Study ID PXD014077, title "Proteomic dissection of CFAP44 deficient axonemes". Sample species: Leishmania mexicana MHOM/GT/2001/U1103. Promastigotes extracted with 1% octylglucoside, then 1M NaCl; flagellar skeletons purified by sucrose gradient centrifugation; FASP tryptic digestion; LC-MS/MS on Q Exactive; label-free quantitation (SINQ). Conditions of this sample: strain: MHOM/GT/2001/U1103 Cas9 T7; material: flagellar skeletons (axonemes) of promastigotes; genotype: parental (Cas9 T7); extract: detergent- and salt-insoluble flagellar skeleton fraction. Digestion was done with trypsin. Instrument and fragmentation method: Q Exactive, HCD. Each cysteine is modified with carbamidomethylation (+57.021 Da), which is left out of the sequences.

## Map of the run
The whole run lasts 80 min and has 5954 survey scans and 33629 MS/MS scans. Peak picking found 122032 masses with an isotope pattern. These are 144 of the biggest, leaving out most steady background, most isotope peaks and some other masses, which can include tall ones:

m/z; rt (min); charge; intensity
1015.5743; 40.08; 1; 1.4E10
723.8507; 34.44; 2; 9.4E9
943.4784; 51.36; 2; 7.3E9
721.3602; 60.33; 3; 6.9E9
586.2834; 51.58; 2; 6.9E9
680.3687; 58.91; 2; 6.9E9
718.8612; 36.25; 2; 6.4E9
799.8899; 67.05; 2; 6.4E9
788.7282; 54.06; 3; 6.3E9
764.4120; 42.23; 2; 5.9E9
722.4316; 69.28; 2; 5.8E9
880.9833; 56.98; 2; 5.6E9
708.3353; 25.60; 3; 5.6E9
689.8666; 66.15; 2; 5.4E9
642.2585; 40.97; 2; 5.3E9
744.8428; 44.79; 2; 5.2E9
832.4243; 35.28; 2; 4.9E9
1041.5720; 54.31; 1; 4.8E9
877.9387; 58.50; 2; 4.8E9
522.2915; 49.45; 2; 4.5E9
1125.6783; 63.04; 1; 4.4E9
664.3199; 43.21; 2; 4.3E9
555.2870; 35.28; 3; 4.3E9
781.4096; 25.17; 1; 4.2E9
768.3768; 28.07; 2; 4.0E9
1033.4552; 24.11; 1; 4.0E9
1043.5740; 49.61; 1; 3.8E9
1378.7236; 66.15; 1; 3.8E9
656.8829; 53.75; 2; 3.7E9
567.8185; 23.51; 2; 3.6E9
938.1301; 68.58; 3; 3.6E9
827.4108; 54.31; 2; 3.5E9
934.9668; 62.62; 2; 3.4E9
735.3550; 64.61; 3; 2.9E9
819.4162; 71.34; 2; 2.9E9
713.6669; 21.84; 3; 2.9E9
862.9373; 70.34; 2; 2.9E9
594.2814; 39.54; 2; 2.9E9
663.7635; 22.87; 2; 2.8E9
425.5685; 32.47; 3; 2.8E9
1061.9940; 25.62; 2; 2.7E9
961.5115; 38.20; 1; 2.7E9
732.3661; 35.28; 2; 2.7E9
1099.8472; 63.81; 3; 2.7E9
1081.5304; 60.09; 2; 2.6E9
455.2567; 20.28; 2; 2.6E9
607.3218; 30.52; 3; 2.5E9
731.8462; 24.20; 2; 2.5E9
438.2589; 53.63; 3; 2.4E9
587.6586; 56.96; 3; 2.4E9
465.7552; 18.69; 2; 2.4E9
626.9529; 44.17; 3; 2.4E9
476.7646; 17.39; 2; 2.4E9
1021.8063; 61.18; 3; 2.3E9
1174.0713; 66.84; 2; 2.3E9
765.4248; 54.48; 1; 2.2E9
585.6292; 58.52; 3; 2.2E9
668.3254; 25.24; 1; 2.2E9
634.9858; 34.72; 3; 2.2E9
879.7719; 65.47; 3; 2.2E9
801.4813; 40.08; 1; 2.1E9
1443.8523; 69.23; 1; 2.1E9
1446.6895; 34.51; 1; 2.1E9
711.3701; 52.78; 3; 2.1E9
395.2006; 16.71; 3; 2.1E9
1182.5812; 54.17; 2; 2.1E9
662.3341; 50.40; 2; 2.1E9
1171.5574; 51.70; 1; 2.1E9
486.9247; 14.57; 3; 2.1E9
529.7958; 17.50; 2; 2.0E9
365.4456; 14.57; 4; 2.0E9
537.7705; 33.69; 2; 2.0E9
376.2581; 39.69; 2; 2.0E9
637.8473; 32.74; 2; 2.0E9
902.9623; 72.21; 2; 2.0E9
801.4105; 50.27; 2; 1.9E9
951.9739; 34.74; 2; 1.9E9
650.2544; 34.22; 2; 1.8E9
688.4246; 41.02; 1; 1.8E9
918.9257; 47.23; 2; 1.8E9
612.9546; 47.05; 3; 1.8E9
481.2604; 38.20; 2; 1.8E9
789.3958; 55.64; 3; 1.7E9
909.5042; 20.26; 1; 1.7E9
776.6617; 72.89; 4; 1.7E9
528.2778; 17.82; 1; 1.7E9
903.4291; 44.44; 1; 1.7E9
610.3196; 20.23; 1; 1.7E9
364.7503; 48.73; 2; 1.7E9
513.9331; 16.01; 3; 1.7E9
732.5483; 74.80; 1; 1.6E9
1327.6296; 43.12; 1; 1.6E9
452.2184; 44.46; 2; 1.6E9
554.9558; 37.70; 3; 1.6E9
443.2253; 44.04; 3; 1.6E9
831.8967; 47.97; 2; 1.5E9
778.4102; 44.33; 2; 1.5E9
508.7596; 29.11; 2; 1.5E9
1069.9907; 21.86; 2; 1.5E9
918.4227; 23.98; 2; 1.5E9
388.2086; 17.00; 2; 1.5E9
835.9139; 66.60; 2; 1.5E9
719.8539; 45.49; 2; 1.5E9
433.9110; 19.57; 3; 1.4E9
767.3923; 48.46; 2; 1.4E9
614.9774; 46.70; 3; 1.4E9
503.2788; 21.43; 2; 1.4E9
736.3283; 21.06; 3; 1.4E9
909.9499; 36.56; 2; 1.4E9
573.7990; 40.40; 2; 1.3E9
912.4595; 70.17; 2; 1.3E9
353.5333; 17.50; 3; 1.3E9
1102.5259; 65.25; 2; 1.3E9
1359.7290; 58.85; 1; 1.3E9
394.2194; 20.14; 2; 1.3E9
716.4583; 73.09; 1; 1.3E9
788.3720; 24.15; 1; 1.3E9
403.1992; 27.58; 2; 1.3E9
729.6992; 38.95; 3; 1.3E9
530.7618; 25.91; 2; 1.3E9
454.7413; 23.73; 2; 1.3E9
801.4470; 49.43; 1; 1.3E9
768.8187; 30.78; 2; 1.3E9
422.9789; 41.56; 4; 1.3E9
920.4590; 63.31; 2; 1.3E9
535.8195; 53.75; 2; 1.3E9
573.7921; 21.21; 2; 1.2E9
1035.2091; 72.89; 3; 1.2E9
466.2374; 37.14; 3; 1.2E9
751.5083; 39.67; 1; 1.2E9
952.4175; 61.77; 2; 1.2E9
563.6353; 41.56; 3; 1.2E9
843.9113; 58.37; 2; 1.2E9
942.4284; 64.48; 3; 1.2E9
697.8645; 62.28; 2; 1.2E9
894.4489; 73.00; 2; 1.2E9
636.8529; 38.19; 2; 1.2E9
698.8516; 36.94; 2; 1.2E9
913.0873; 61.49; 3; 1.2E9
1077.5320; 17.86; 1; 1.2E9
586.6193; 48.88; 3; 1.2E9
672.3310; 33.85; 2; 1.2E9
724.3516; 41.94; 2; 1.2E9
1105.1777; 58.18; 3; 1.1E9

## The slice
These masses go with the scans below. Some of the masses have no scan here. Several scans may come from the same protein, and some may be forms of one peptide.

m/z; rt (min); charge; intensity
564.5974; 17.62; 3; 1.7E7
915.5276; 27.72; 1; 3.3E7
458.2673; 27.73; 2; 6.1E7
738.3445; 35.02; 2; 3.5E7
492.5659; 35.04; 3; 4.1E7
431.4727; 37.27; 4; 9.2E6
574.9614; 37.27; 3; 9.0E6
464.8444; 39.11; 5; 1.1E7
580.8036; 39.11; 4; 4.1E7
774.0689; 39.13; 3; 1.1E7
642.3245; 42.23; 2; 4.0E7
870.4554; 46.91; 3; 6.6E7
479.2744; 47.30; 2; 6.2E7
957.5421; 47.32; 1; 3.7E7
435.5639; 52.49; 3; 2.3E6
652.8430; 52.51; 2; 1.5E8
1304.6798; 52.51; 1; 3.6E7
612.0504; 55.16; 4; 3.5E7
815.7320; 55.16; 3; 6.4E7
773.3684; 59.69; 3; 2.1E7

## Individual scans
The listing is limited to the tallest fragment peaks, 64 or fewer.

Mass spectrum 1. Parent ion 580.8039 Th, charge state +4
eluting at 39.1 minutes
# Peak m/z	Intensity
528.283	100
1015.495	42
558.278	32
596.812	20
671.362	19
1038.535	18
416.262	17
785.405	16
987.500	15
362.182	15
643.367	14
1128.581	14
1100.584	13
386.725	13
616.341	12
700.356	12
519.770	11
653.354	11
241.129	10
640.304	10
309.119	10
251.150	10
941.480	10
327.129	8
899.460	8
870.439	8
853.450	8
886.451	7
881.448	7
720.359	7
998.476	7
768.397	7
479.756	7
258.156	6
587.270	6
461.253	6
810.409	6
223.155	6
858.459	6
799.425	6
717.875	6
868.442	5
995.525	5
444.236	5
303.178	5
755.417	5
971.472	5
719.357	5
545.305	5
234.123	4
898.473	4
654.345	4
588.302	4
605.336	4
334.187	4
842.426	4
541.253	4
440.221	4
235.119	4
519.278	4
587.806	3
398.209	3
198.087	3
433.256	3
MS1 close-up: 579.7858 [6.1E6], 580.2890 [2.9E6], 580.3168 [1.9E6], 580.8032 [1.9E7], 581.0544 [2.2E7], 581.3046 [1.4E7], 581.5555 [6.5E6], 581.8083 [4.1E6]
What each peak is: 223.155 is int. LH-CO, 235.119 is int. HP, 241.129 is b2-NH3, 251.150 is int. LH, 258.156 is b2, 303.178 is y3, 386.725 is y7^2, 398.209 is y11^3, 416.262 is y4, 444.236 is b3, 479.756 is y9^2, 519.278 is y10-H2O^2, 519.770 is y10-NH3^2, 528.283 is y10^2, 541.253 is b4-NH3, 545.305 is y5, 558.278 is b4, 587.806 is y11-H2O^2, 588.302 is y11-H2O^2 iso1, 596.812 is y11^2, 616.341 is y6, 640.304 is int. PADRAE, 643.367 is a5, 653.354 is y12^2, 671.362 is b5, 717.875 is y13^2, 755.417 is y7-NH3, 768.397 is y14^2, 785.405 is b6, 858.459 is a7, 868.442 is b7-H2O, 870.439 is y8-NH3, 886.451 is b7, 941.480 is y9-NH3, 987.500 is a8, 998.476 is b8-NH3, 1015.495 is b8, 1038.535 is y10-NH3, 1100.584 is a9, 1128.581 is b9
Sequence: TRWNLNTELHPADRAEIGAR (confidence 0.99)
Source protein: Cytochrome c oxidase subunit IV (LMXM_12_0670, E9ANZ4)

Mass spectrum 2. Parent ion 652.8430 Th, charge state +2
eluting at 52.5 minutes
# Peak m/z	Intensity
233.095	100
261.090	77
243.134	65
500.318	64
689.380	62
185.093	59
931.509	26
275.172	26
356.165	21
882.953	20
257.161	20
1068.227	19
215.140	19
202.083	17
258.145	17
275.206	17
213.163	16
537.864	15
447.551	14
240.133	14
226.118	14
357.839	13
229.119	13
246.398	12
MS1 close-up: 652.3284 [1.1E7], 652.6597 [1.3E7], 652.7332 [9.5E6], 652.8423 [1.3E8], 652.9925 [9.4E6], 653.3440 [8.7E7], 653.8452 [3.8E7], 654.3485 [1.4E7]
What each peak is: 215.140 is int. LE-CO, 229.119 is int. VE, 233.095 is a2, 243.134 is int. LE, 257.161 is y2-H2O, 258.145 is y2-NH3, 261.090 is b2, 275.172 is y2, 356.165 is b3-H2O, 689.380 is y6, 931.509 is y8
Sequence: EMLEIVESVQK (confidence 0.90)
Source protein: Cytochrome c oxidase subunit IV (LMXM_12_0670, E9ANZ4)

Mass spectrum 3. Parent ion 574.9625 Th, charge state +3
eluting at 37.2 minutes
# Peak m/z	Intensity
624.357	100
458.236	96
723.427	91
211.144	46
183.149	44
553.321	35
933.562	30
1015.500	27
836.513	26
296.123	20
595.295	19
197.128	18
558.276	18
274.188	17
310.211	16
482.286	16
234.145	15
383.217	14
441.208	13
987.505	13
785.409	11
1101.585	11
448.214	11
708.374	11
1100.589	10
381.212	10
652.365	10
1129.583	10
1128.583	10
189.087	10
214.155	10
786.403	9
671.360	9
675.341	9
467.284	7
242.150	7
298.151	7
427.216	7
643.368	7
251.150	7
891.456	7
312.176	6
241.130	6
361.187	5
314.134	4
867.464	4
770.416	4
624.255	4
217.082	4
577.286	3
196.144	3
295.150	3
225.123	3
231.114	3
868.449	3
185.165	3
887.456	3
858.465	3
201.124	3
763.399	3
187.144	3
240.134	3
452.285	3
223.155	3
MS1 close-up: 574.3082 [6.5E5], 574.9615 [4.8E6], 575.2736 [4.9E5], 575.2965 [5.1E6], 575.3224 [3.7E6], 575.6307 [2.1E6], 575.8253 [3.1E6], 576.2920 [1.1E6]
Compared with scan 1, this peptide measures about 597.32 Da lighter. Shared peaks include scan 1's b4, b5, b6, b8 and b9. Moved by the same mass, divided by the ion's charge: that scan's y11^2 to 298.151 (y5^2 here).
What each peak is: 241.130 is b2-NH3, 298.151 is y5^2, 361.187 is y3, 427.216 is b3-NH3, 441.208 is y4-NH3, 458.236 is y4, 558.276 is b4, 577.286 is y5-H2O, 595.295 is y5, 643.368 is a5, 671.360 is b5, 708.374 is y6, 785.409 is b6, 868.449 is b7-H2O, 987.505 is a8, 1015.500 is b8, 1100.589 is a9, 1101.585 is a9 iso1, 1128.583 is b9, 1129.583 is b9 iso1
Sequence: TRWNLNTELHPADR (confidence 0.99)
Source protein: Cytochrome c oxidase subunit IV (LMXM_12_0670, E9ANZ4)
Probably mixed in: DTPLVAAVAHR/2 at m/z 575.32, with 217.082 is b2, 312.176 is y2, 314.134 is b3, 383.217 is y3, 482.286 is y4, 553.321 is y5, 624.357 is y6, 723.427 is y7, 836.513 is y8, 933.562 is y9

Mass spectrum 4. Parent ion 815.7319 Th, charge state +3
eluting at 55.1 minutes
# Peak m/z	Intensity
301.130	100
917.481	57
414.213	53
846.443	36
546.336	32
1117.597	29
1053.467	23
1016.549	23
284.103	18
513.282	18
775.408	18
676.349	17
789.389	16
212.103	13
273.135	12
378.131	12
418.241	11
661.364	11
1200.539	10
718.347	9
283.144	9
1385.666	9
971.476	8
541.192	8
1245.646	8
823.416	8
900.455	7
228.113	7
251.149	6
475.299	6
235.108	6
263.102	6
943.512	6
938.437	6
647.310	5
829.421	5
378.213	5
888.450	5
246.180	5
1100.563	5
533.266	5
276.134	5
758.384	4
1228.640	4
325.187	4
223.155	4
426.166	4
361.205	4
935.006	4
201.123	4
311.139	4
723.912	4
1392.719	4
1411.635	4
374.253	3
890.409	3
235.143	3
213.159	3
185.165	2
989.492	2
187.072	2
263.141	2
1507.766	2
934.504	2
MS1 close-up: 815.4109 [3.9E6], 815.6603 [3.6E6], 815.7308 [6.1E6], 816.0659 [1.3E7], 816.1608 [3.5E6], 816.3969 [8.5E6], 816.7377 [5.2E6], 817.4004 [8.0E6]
What each peak is: 185.165 is int. IV-CO, 187.072 is int. DA, 201.123 is int. TV, 213.159 is int. IV, 223.155 is int. HI-CO, 235.108 is int. FD-CO, 235.143 is int. VY-CO, 251.149 is int. HI, 263.102 is int. FD, 263.141 is int. VY, 273.135 is a2, 276.134 is int. FQ, 283.144 is int. YF-CO, 301.130 is b2, 311.139 is int. YF, 374.253 is y3, 378.131 is int. FDD, 414.213 is b3, 426.166 is int. YFD, 475.299 is y4, 513.282 is b4, 541.192 is int. YFDD, 546.336 is y5, 661.364 is y6, 676.349 is b5, 758.384 is y7-NH3, 775.408 is y7, 823.416 is b6, 829.421 is y8-NH3, 846.443 is y8, 900.455 is y9-NH3, 917.481 is y9, 938.437 is b7, 1016.549 is y10, 1053.467 is b8, 1100.563 is y11-NH3, 1117.597 is y11, 1200.539 is b9, 1245.646 is y12, 1392.719 is y13, 1411.635 is b11-H2O
Sequence: YHIVYFDDFQTVAANDATARK (confidence 0.99)
Source protein: Cytochrome c oxidase subunit IV (LMXM_12_0670, E9ANZ4)

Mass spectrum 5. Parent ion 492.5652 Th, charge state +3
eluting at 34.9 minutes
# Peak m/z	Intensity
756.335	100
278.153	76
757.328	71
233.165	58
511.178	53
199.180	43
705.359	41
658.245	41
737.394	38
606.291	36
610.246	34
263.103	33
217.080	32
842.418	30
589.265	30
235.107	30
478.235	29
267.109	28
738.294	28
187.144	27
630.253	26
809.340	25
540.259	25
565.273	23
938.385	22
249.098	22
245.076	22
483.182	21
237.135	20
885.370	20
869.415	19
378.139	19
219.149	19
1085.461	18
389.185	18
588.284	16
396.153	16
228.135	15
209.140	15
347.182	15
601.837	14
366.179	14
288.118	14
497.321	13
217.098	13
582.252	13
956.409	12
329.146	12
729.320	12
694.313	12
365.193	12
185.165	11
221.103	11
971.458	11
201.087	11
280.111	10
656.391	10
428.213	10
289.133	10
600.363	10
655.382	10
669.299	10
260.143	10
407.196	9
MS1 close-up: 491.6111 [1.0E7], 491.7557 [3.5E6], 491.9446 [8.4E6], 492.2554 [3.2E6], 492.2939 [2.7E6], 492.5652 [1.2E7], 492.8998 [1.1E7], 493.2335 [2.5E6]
What each peak is: 233.165 is a2, 260.143 is y2-H2O, 278.153 is y2, 329.146 is int. QAE, 365.193 is int. HVQ, 366.179 is int. EHV, 378.139 is int. EEH-H2O, 389.185 is y3-H2O, 396.153 is int. EEH, 407.196 is y3, 428.213 is int. VQAE, 478.235 is y4, 511.178 is int. DEEH, 588.284 is y5-H2O, 589.265 is y5-NH3, 606.291 is y5, 705.359 is y6, 842.418 is y7, 971.458 is y8
Sequence: IFDEEHVQAEMK (confidence 0.99)
Source protein: Cytochrome c oxidase subunit IV (LMXM_12_0670, E9ANZ4)

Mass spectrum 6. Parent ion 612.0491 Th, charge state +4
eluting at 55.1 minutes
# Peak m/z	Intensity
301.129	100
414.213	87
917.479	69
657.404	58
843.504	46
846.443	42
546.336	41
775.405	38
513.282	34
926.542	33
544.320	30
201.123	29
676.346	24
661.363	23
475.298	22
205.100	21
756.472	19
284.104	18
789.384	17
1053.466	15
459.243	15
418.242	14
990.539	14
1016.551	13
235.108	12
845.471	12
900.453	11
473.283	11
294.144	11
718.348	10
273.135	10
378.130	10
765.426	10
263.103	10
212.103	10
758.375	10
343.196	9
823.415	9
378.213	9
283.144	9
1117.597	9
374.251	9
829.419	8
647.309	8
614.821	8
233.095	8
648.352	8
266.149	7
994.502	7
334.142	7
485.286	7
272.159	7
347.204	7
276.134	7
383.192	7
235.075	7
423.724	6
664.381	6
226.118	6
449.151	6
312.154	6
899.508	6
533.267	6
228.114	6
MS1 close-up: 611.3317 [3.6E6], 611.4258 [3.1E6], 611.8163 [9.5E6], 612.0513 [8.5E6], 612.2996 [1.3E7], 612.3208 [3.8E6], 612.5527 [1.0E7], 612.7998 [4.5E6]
Same neutral mass as scan 4, at another charge and at about the same time. Recurring here: scan 4's y4, y5, y6, y7, y8, y9, y10 and y11.
What each peak is: 201.123 is int. TV, 235.108 is int. FD-CO, 263.103 is int. FD, 272.159 is int. TVA, 273.135 is a2, 276.134 is int. FQ, 301.129 is b2, 343.196 is int. TVAA, 374.251 is y3, 378.130 is int. FDD, 414.213 is b3, 423.724 is y8^2, 459.243 is y9^2, 475.298 is y4, 485.286 is a4, 513.282 is b4, 546.336 is y5, 614.821 is y12-NH3^2, 648.352 is a5, 661.363 is y6, 676.346 is b5, 758.375 is y7-NH3, 775.405 is y7, 823.415 is b6, 829.419 is y8-NH3, 846.443 is y8, 900.453 is y9-NH3, 917.479 is y9, 1016.551 is y10, 1053.466 is b8, 1117.597 is y11
Sequence: YHIVYFDDFQTVAANDATARK (confidence 0.99)
Source protein: Cytochrome c oxidase subunit IV (LMXM_12_0670, E9ANZ4)
Probably mixed in: TMM[+15.9949]SVLANALR/2 at m/z 611.81, with 233.095 is b2, 473.283 is y4, 544.320 is y5, 657.404 is y6, 756.472 is y7, 843.504 is y8, 990.539 is y9

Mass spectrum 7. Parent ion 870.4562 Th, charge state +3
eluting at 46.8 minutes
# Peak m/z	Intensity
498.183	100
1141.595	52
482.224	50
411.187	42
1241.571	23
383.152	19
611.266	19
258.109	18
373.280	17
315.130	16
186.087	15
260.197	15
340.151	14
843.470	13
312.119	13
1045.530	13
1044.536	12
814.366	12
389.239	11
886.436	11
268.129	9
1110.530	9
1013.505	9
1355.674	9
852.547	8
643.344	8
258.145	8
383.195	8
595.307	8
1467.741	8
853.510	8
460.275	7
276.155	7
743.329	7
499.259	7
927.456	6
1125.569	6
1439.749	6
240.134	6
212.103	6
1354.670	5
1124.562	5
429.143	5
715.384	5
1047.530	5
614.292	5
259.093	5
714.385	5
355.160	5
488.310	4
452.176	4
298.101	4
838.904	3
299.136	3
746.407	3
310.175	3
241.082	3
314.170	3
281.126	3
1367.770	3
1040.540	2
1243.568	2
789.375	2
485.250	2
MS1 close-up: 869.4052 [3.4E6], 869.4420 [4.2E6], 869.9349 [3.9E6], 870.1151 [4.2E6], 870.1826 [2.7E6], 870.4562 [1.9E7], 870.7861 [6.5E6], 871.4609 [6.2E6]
What each peak is: 186.087 is b2, 212.103 is int. PN, 258.145 is y2-H2O, 276.155 is y2, 281.126 is int. SPN-H2O, 298.101 is b3-NH3, 299.136 is int. SPN, 314.170 is int. ELA, 315.130 is b3, 411.187 is b4-NH3, 482.224 is b5-NH3, 485.250 is y9-H2O^2, 499.259 is b5, 611.266 is b6-NH3, 743.329 is b7, 746.407 is y6, 843.470 is y7, 1044.536 is y10, 1045.530 is y10 iso1, 1124.562 is y11-NH3, 1125.569 is y11-NH3 iso1, 1141.595 is y11, 1241.571 is b11, 1354.670 is b12, 1355.674 is b12 iso1, 1367.770 is y13, 1439.749 is a13, 1467.741 is b13
Sequence: ANELAEDNRLDILPGGSPNSLREK with an M+1 precursor (confidence 0.90)
Source protein: Cytochrome c oxidase subunit IV (LMXM_12_0670, E9ANZ4)

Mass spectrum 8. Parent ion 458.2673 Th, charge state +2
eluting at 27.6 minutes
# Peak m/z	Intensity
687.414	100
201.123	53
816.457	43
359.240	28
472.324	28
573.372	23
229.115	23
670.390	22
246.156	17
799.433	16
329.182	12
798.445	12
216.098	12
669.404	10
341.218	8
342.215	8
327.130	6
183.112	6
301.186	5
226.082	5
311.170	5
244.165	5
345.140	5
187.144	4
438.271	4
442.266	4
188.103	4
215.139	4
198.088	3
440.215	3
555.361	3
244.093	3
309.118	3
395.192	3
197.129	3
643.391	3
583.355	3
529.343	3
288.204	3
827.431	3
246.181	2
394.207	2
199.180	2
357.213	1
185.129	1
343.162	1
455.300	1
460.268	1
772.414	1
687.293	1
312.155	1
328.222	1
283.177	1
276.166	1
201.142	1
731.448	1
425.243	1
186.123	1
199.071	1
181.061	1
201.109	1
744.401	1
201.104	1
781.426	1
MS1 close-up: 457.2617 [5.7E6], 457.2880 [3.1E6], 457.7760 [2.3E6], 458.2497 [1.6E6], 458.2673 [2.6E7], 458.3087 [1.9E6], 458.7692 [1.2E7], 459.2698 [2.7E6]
What each peak is: 185.129 is int. IA, 187.144 is int. TL-CO, 188.103 is int. NT-CO, 197.129 is int. TL-H2O, 198.088 is int. NT-H2O, 201.123 is a2, 215.139 is int. TL, 216.098 is int. NT, 226.082 is int. EN-H2O, 229.115 is b2, 244.093 is int. EN, 246.156 is y2, 311.170 is int. NTL-H2O, 327.130 is int. ENT-H2O, 328.222 is int. TLI, 329.182 is int. NTL, 342.215 is y3-NH3, 343.162 is b3, 345.140 is int. ENT, 359.240 is y3, 442.266 is int. NTLI, 455.300 is y4-NH3, 472.324 is y4, 555.361 is y5-H2O, 573.372 is y5, 669.404 is y6-H2O, 687.414 is y6, 798.445 is y7-H2O, 799.433 is y7-NH3, 816.457 is y7
Sequence: VENTLIAR (confidence 0.99)
Source protein: Cytochrome c oxidase subunit IV (LMXM_12_0670, E9ANZ4)

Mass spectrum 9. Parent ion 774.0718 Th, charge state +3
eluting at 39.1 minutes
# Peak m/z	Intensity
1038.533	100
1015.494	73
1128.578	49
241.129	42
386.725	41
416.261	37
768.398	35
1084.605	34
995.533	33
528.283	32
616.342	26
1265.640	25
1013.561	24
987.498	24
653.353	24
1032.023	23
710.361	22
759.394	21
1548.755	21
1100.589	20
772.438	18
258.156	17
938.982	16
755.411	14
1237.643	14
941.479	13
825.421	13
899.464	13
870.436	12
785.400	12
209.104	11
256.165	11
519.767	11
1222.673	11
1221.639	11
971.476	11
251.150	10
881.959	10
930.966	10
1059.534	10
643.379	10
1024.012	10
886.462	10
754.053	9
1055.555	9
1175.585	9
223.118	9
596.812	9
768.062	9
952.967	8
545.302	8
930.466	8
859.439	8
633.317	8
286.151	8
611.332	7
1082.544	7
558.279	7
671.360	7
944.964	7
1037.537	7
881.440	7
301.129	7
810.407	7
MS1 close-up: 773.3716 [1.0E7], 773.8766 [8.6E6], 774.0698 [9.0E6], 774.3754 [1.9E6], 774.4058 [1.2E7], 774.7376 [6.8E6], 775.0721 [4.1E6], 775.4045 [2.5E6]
Same neutral mass as scan 1, in a different charge state and at about the same time. Shared peaks include that scan's y4, y5, y6, y7^2, y10^2, y11^2, y12^2 and y14^2.
What each peak is: 241.129 is b2-NH3, 251.150 is int. LH, 258.156 is b2, 286.151 is y3-NH3, 301.129 is int. WN, 386.725 is y7^2, 416.261 is y4, 519.767 is y10-NH3^2, 528.283 is y10^2, 545.302 is y5, 558.279 is b4, 596.812 is y11^2, 616.342 is y6, 633.317 is b10^2, 653.353 is y12^2, 671.360 is b5, 755.411 is y7-NH3, 759.394 is y14-H2O^2, 768.062 is p-H2O^3, 768.398 is y14^2, 772.438 is y7, 785.400 is b6, 825.421 is y15^2, 870.436 is y8-NH3, 881.959 is y16^2, 886.462 is b7, 930.466 is y17-NH3^2, 930.966 is y17-NH3^2 iso1, 938.982 is y17^2, 941.479 is y9-NH3, 952.967 is b16^2, 987.498 is a8, 1015.494 is b8, 1032.023 is y18^2, 1037.537 is y10-H2O, 1038.533 is y10-NH3, 1055.555 is y10, 1100.589 is a9, 1128.578 is b9, 1175.585 is y11-NH3, 1237.643 is a10, 1265.640 is b10, 1548.755 is b13
Sequence: TRWNLNTELHPADRAEIGAR (confidence 0.99)
Source protein: Cytochrome c oxidase subunit IV (LMXM_12_0670, E9ANZ4)

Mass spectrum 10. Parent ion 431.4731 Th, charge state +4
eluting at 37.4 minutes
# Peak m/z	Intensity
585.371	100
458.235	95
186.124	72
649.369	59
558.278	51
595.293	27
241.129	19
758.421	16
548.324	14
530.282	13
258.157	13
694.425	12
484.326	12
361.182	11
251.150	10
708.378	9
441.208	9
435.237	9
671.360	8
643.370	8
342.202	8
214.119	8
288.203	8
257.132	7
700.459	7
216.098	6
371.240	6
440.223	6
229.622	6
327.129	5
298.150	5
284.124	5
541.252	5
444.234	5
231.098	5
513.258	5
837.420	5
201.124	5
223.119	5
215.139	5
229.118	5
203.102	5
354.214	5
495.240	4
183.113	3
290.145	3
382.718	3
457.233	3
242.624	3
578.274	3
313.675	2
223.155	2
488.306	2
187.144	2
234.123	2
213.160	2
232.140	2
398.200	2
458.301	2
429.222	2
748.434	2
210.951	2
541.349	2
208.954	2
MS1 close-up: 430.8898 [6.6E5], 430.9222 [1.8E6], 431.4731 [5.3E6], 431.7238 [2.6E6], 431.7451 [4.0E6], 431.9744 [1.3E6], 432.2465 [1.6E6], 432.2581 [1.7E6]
The same neutral mass as scan 3, at another charge and at about the same time. The peaks in common include that scan's b4, b5, y3, y4, y5, y5^2 and y6.
What each peak is: 229.622 is y4^2, 241.129 is b2-NH3, 258.157 is b2, 284.124 is int. PAD, 290.145 is y2, 298.150 is y5^2, 361.182 is y3, 440.223 is y4-H2O, 441.208 is y4-NH3, 444.234 is b3, 457.233 is int. RWN, 458.235 is y4, 530.282 is a4, 541.252 is b4-NH3, 558.278 is b4, 595.293 is y5, 643.370 is a5, 671.360 is b5, 708.378 is y6, 837.420 is y7
Sequence: TRWNLNTELHPADR (confidence 0.99)
Source protein: Cytochrome c oxidase subunit IV (LMXM_12_0670, E9ANZ4)
Probably mixed in: NVTLM[+15.9949]LR/2 at m/z 431.75, with 214.119 is b2, 288.203 is y2, 435.237 is y3, 548.324 is y4, 649.369 is y5, 748.434 is y6

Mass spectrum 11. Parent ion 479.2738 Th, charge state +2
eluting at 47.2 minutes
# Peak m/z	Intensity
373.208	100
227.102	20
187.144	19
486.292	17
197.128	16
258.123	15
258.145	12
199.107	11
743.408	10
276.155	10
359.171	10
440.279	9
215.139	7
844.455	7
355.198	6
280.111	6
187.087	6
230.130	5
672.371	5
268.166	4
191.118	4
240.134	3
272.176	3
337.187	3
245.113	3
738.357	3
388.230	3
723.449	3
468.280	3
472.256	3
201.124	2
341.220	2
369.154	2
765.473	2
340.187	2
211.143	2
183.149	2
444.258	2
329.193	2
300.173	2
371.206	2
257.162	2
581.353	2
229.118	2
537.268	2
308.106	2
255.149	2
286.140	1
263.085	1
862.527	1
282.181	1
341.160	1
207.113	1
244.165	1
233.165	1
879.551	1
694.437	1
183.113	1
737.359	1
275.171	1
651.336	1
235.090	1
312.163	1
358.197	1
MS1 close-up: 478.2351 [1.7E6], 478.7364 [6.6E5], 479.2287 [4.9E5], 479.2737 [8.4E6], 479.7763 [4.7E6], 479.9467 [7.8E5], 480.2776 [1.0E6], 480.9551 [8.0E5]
What each peak is: 183.149 is int. LP-CO, 187.144 is a2, 197.128 is b2-H2O, 199.107 is int. PE-CO, 211.143 is int. LP, 215.139 is b2, 227.102 is int. PE, 230.130 is int. AW-CO, 258.123 is int. AW, 258.145 is y2-H2O, 268.166 is b3-H2O, 272.176 is int. WL-CO, 276.155 is y2, 300.173 is int. WL, 340.187 is int. LPE, 341.160 is int. TAW-H2O, 355.198 is y3-H2O, 359.171 is int. TAW, 371.206 is int. AWL, 373.208 is y3, 444.258 is a4, 468.280 is y4-H2O, 472.256 is b4, 486.292 is y4, 672.371 is y5, 743.408 is y6, 844.455 is y7
Sequence: LTAWLPEK (confidence 0.99)
Source protein: Cytochrome c oxidase subunit IV (LMXM_12_0670, E9ANZ4)

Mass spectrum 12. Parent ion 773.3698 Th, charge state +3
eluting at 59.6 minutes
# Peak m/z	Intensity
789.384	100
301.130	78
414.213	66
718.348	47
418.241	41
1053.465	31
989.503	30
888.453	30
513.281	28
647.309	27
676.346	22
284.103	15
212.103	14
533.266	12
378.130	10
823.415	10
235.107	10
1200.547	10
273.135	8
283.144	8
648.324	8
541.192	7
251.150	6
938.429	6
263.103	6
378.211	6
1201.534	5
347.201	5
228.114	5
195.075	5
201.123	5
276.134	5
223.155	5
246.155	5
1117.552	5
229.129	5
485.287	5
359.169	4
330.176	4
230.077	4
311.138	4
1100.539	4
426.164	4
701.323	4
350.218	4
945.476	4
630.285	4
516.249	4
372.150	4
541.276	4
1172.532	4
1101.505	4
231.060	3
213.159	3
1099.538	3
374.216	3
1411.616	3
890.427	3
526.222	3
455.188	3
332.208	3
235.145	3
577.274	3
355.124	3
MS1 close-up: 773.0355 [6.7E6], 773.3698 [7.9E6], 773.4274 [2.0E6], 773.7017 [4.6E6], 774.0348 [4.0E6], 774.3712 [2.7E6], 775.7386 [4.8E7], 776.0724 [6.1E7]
What each peak is: 201.123 is int. TV, 213.159 is int. IV, 223.155 is int. HI-CO, 229.129 is y2-NH3, 230.077 is int. ND, 231.060 is int. DD, 235.107 is int. FD-CO, 246.155 is y2, 251.150 is int. HI, 263.103 is int. FD, 273.135 is a2, 276.134 is int. FQ, 283.144 is int. YF-CO, 301.130 is b2, 311.138 is int. YF, 330.176 is y3-NH3, 347.201 is y3, 350.218 is int. HIV, 372.150 is int. AAND, 378.130 is int. FDD, 414.213 is b3, 418.241 is y4, 426.164 is int. YFD, 485.287 is a4, 513.281 is b4, 533.266 is y5, 541.192 is int. YFDD, 630.285 is y6-NH3, 647.309 is y6, 676.346 is b5, 701.323 is y7-NH3, 718.348 is y7, 789.384 is y8, 823.415 is b6, 888.453 is y9, 938.429 is b7, 989.503 is y10, 1053.465 is b8, 1099.538 is y11-H2O, 1100.539 is y11-NH3, 1117.552 is y11, 1172.532 is a9, 1200.547 is b9, 1411.616 is b11-H2O
Sequence: YHIVYFDDFQTVAANDATAR with an M+1 precursor (confidence 0.99)
Source protein: Cytochrome c oxidase subunit IV (LMXM_12_0670, E9ANZ4)

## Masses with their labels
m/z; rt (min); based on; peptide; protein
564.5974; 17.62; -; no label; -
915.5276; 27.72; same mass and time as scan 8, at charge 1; VENTLIAR; Cytochrome c oxidase subunit IV (E9ANZ4)
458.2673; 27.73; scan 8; VENTLIAR; Cytochrome c oxidase subunit IV (E9ANZ4)
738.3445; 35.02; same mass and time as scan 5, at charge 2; IFDEEHVQAEMK; Cytochrome c oxidase subunit IV (E9ANZ4)
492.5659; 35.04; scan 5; IFDEEHVQAEMK; Cytochrome c oxidase subunit IV (E9ANZ4)
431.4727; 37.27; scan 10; TRWNLNTELHPADR; Cytochrome c oxidase subunit IV (E9ANZ4)
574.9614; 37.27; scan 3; TRWNLNTELHPADR; Cytochrome c oxidase subunit IV (E9ANZ4)
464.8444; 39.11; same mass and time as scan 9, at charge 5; TRWNLNTELHPADRAEIGAR; Cytochrome c oxidase subunit IV (E9ANZ4)
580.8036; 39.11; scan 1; TRWNLNTELHPADRAEIGAR; Cytochrome c oxidase subunit IV (E9ANZ4)
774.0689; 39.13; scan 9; TRWNLNTELHPADRAEIGAR; Cytochrome c oxidase subunit IV (E9ANZ4)
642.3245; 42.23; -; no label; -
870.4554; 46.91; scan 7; ANELAEDNRLDILPGGSPNSLREK with an M+1 precursor; Cytochrome c oxidase subunit IV (E9ANZ4)
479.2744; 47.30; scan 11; LTAWLPEK; Cytochrome c oxidase subunit IV (E9ANZ4)
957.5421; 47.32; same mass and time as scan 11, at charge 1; LTAWLPEK; Cytochrome c oxidase subunit IV (E9ANZ4)
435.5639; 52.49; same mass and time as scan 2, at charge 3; EMLEIVESVQK; Cytochrome c oxidase subunit IV (E9ANZ4)
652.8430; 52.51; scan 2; EMLEIVESVQK; Cytochrome c oxidase subunit IV (E9ANZ4)
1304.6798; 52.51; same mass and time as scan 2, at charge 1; EMLEIVESVQK; Cytochrome c oxidase subunit IV (E9ANZ4)
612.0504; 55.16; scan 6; YHIVYFDDFQTVAANDATARK; Cytochrome c oxidase subunit IV (E9ANZ4)
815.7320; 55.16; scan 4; YHIVYFDDFQTVAANDATARK; Cytochrome c oxidase subunit IV (E9ANZ4)
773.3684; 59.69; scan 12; YHIVYFDDFQTVAANDATAR with an M+1 precursor; Cytochrome c oxidase subunit IV (E9ANZ4)

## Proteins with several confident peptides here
- Scans 1, 2, 3, 4, 5, 6, 7, 8, 9, 10, 11 and 12: 9 peptides of Cytochrome c oxidase subunit IV (LMXM_12_0670, E9ANZ4). These scans cover residues 135-154 and 161-244 of its 339 residues.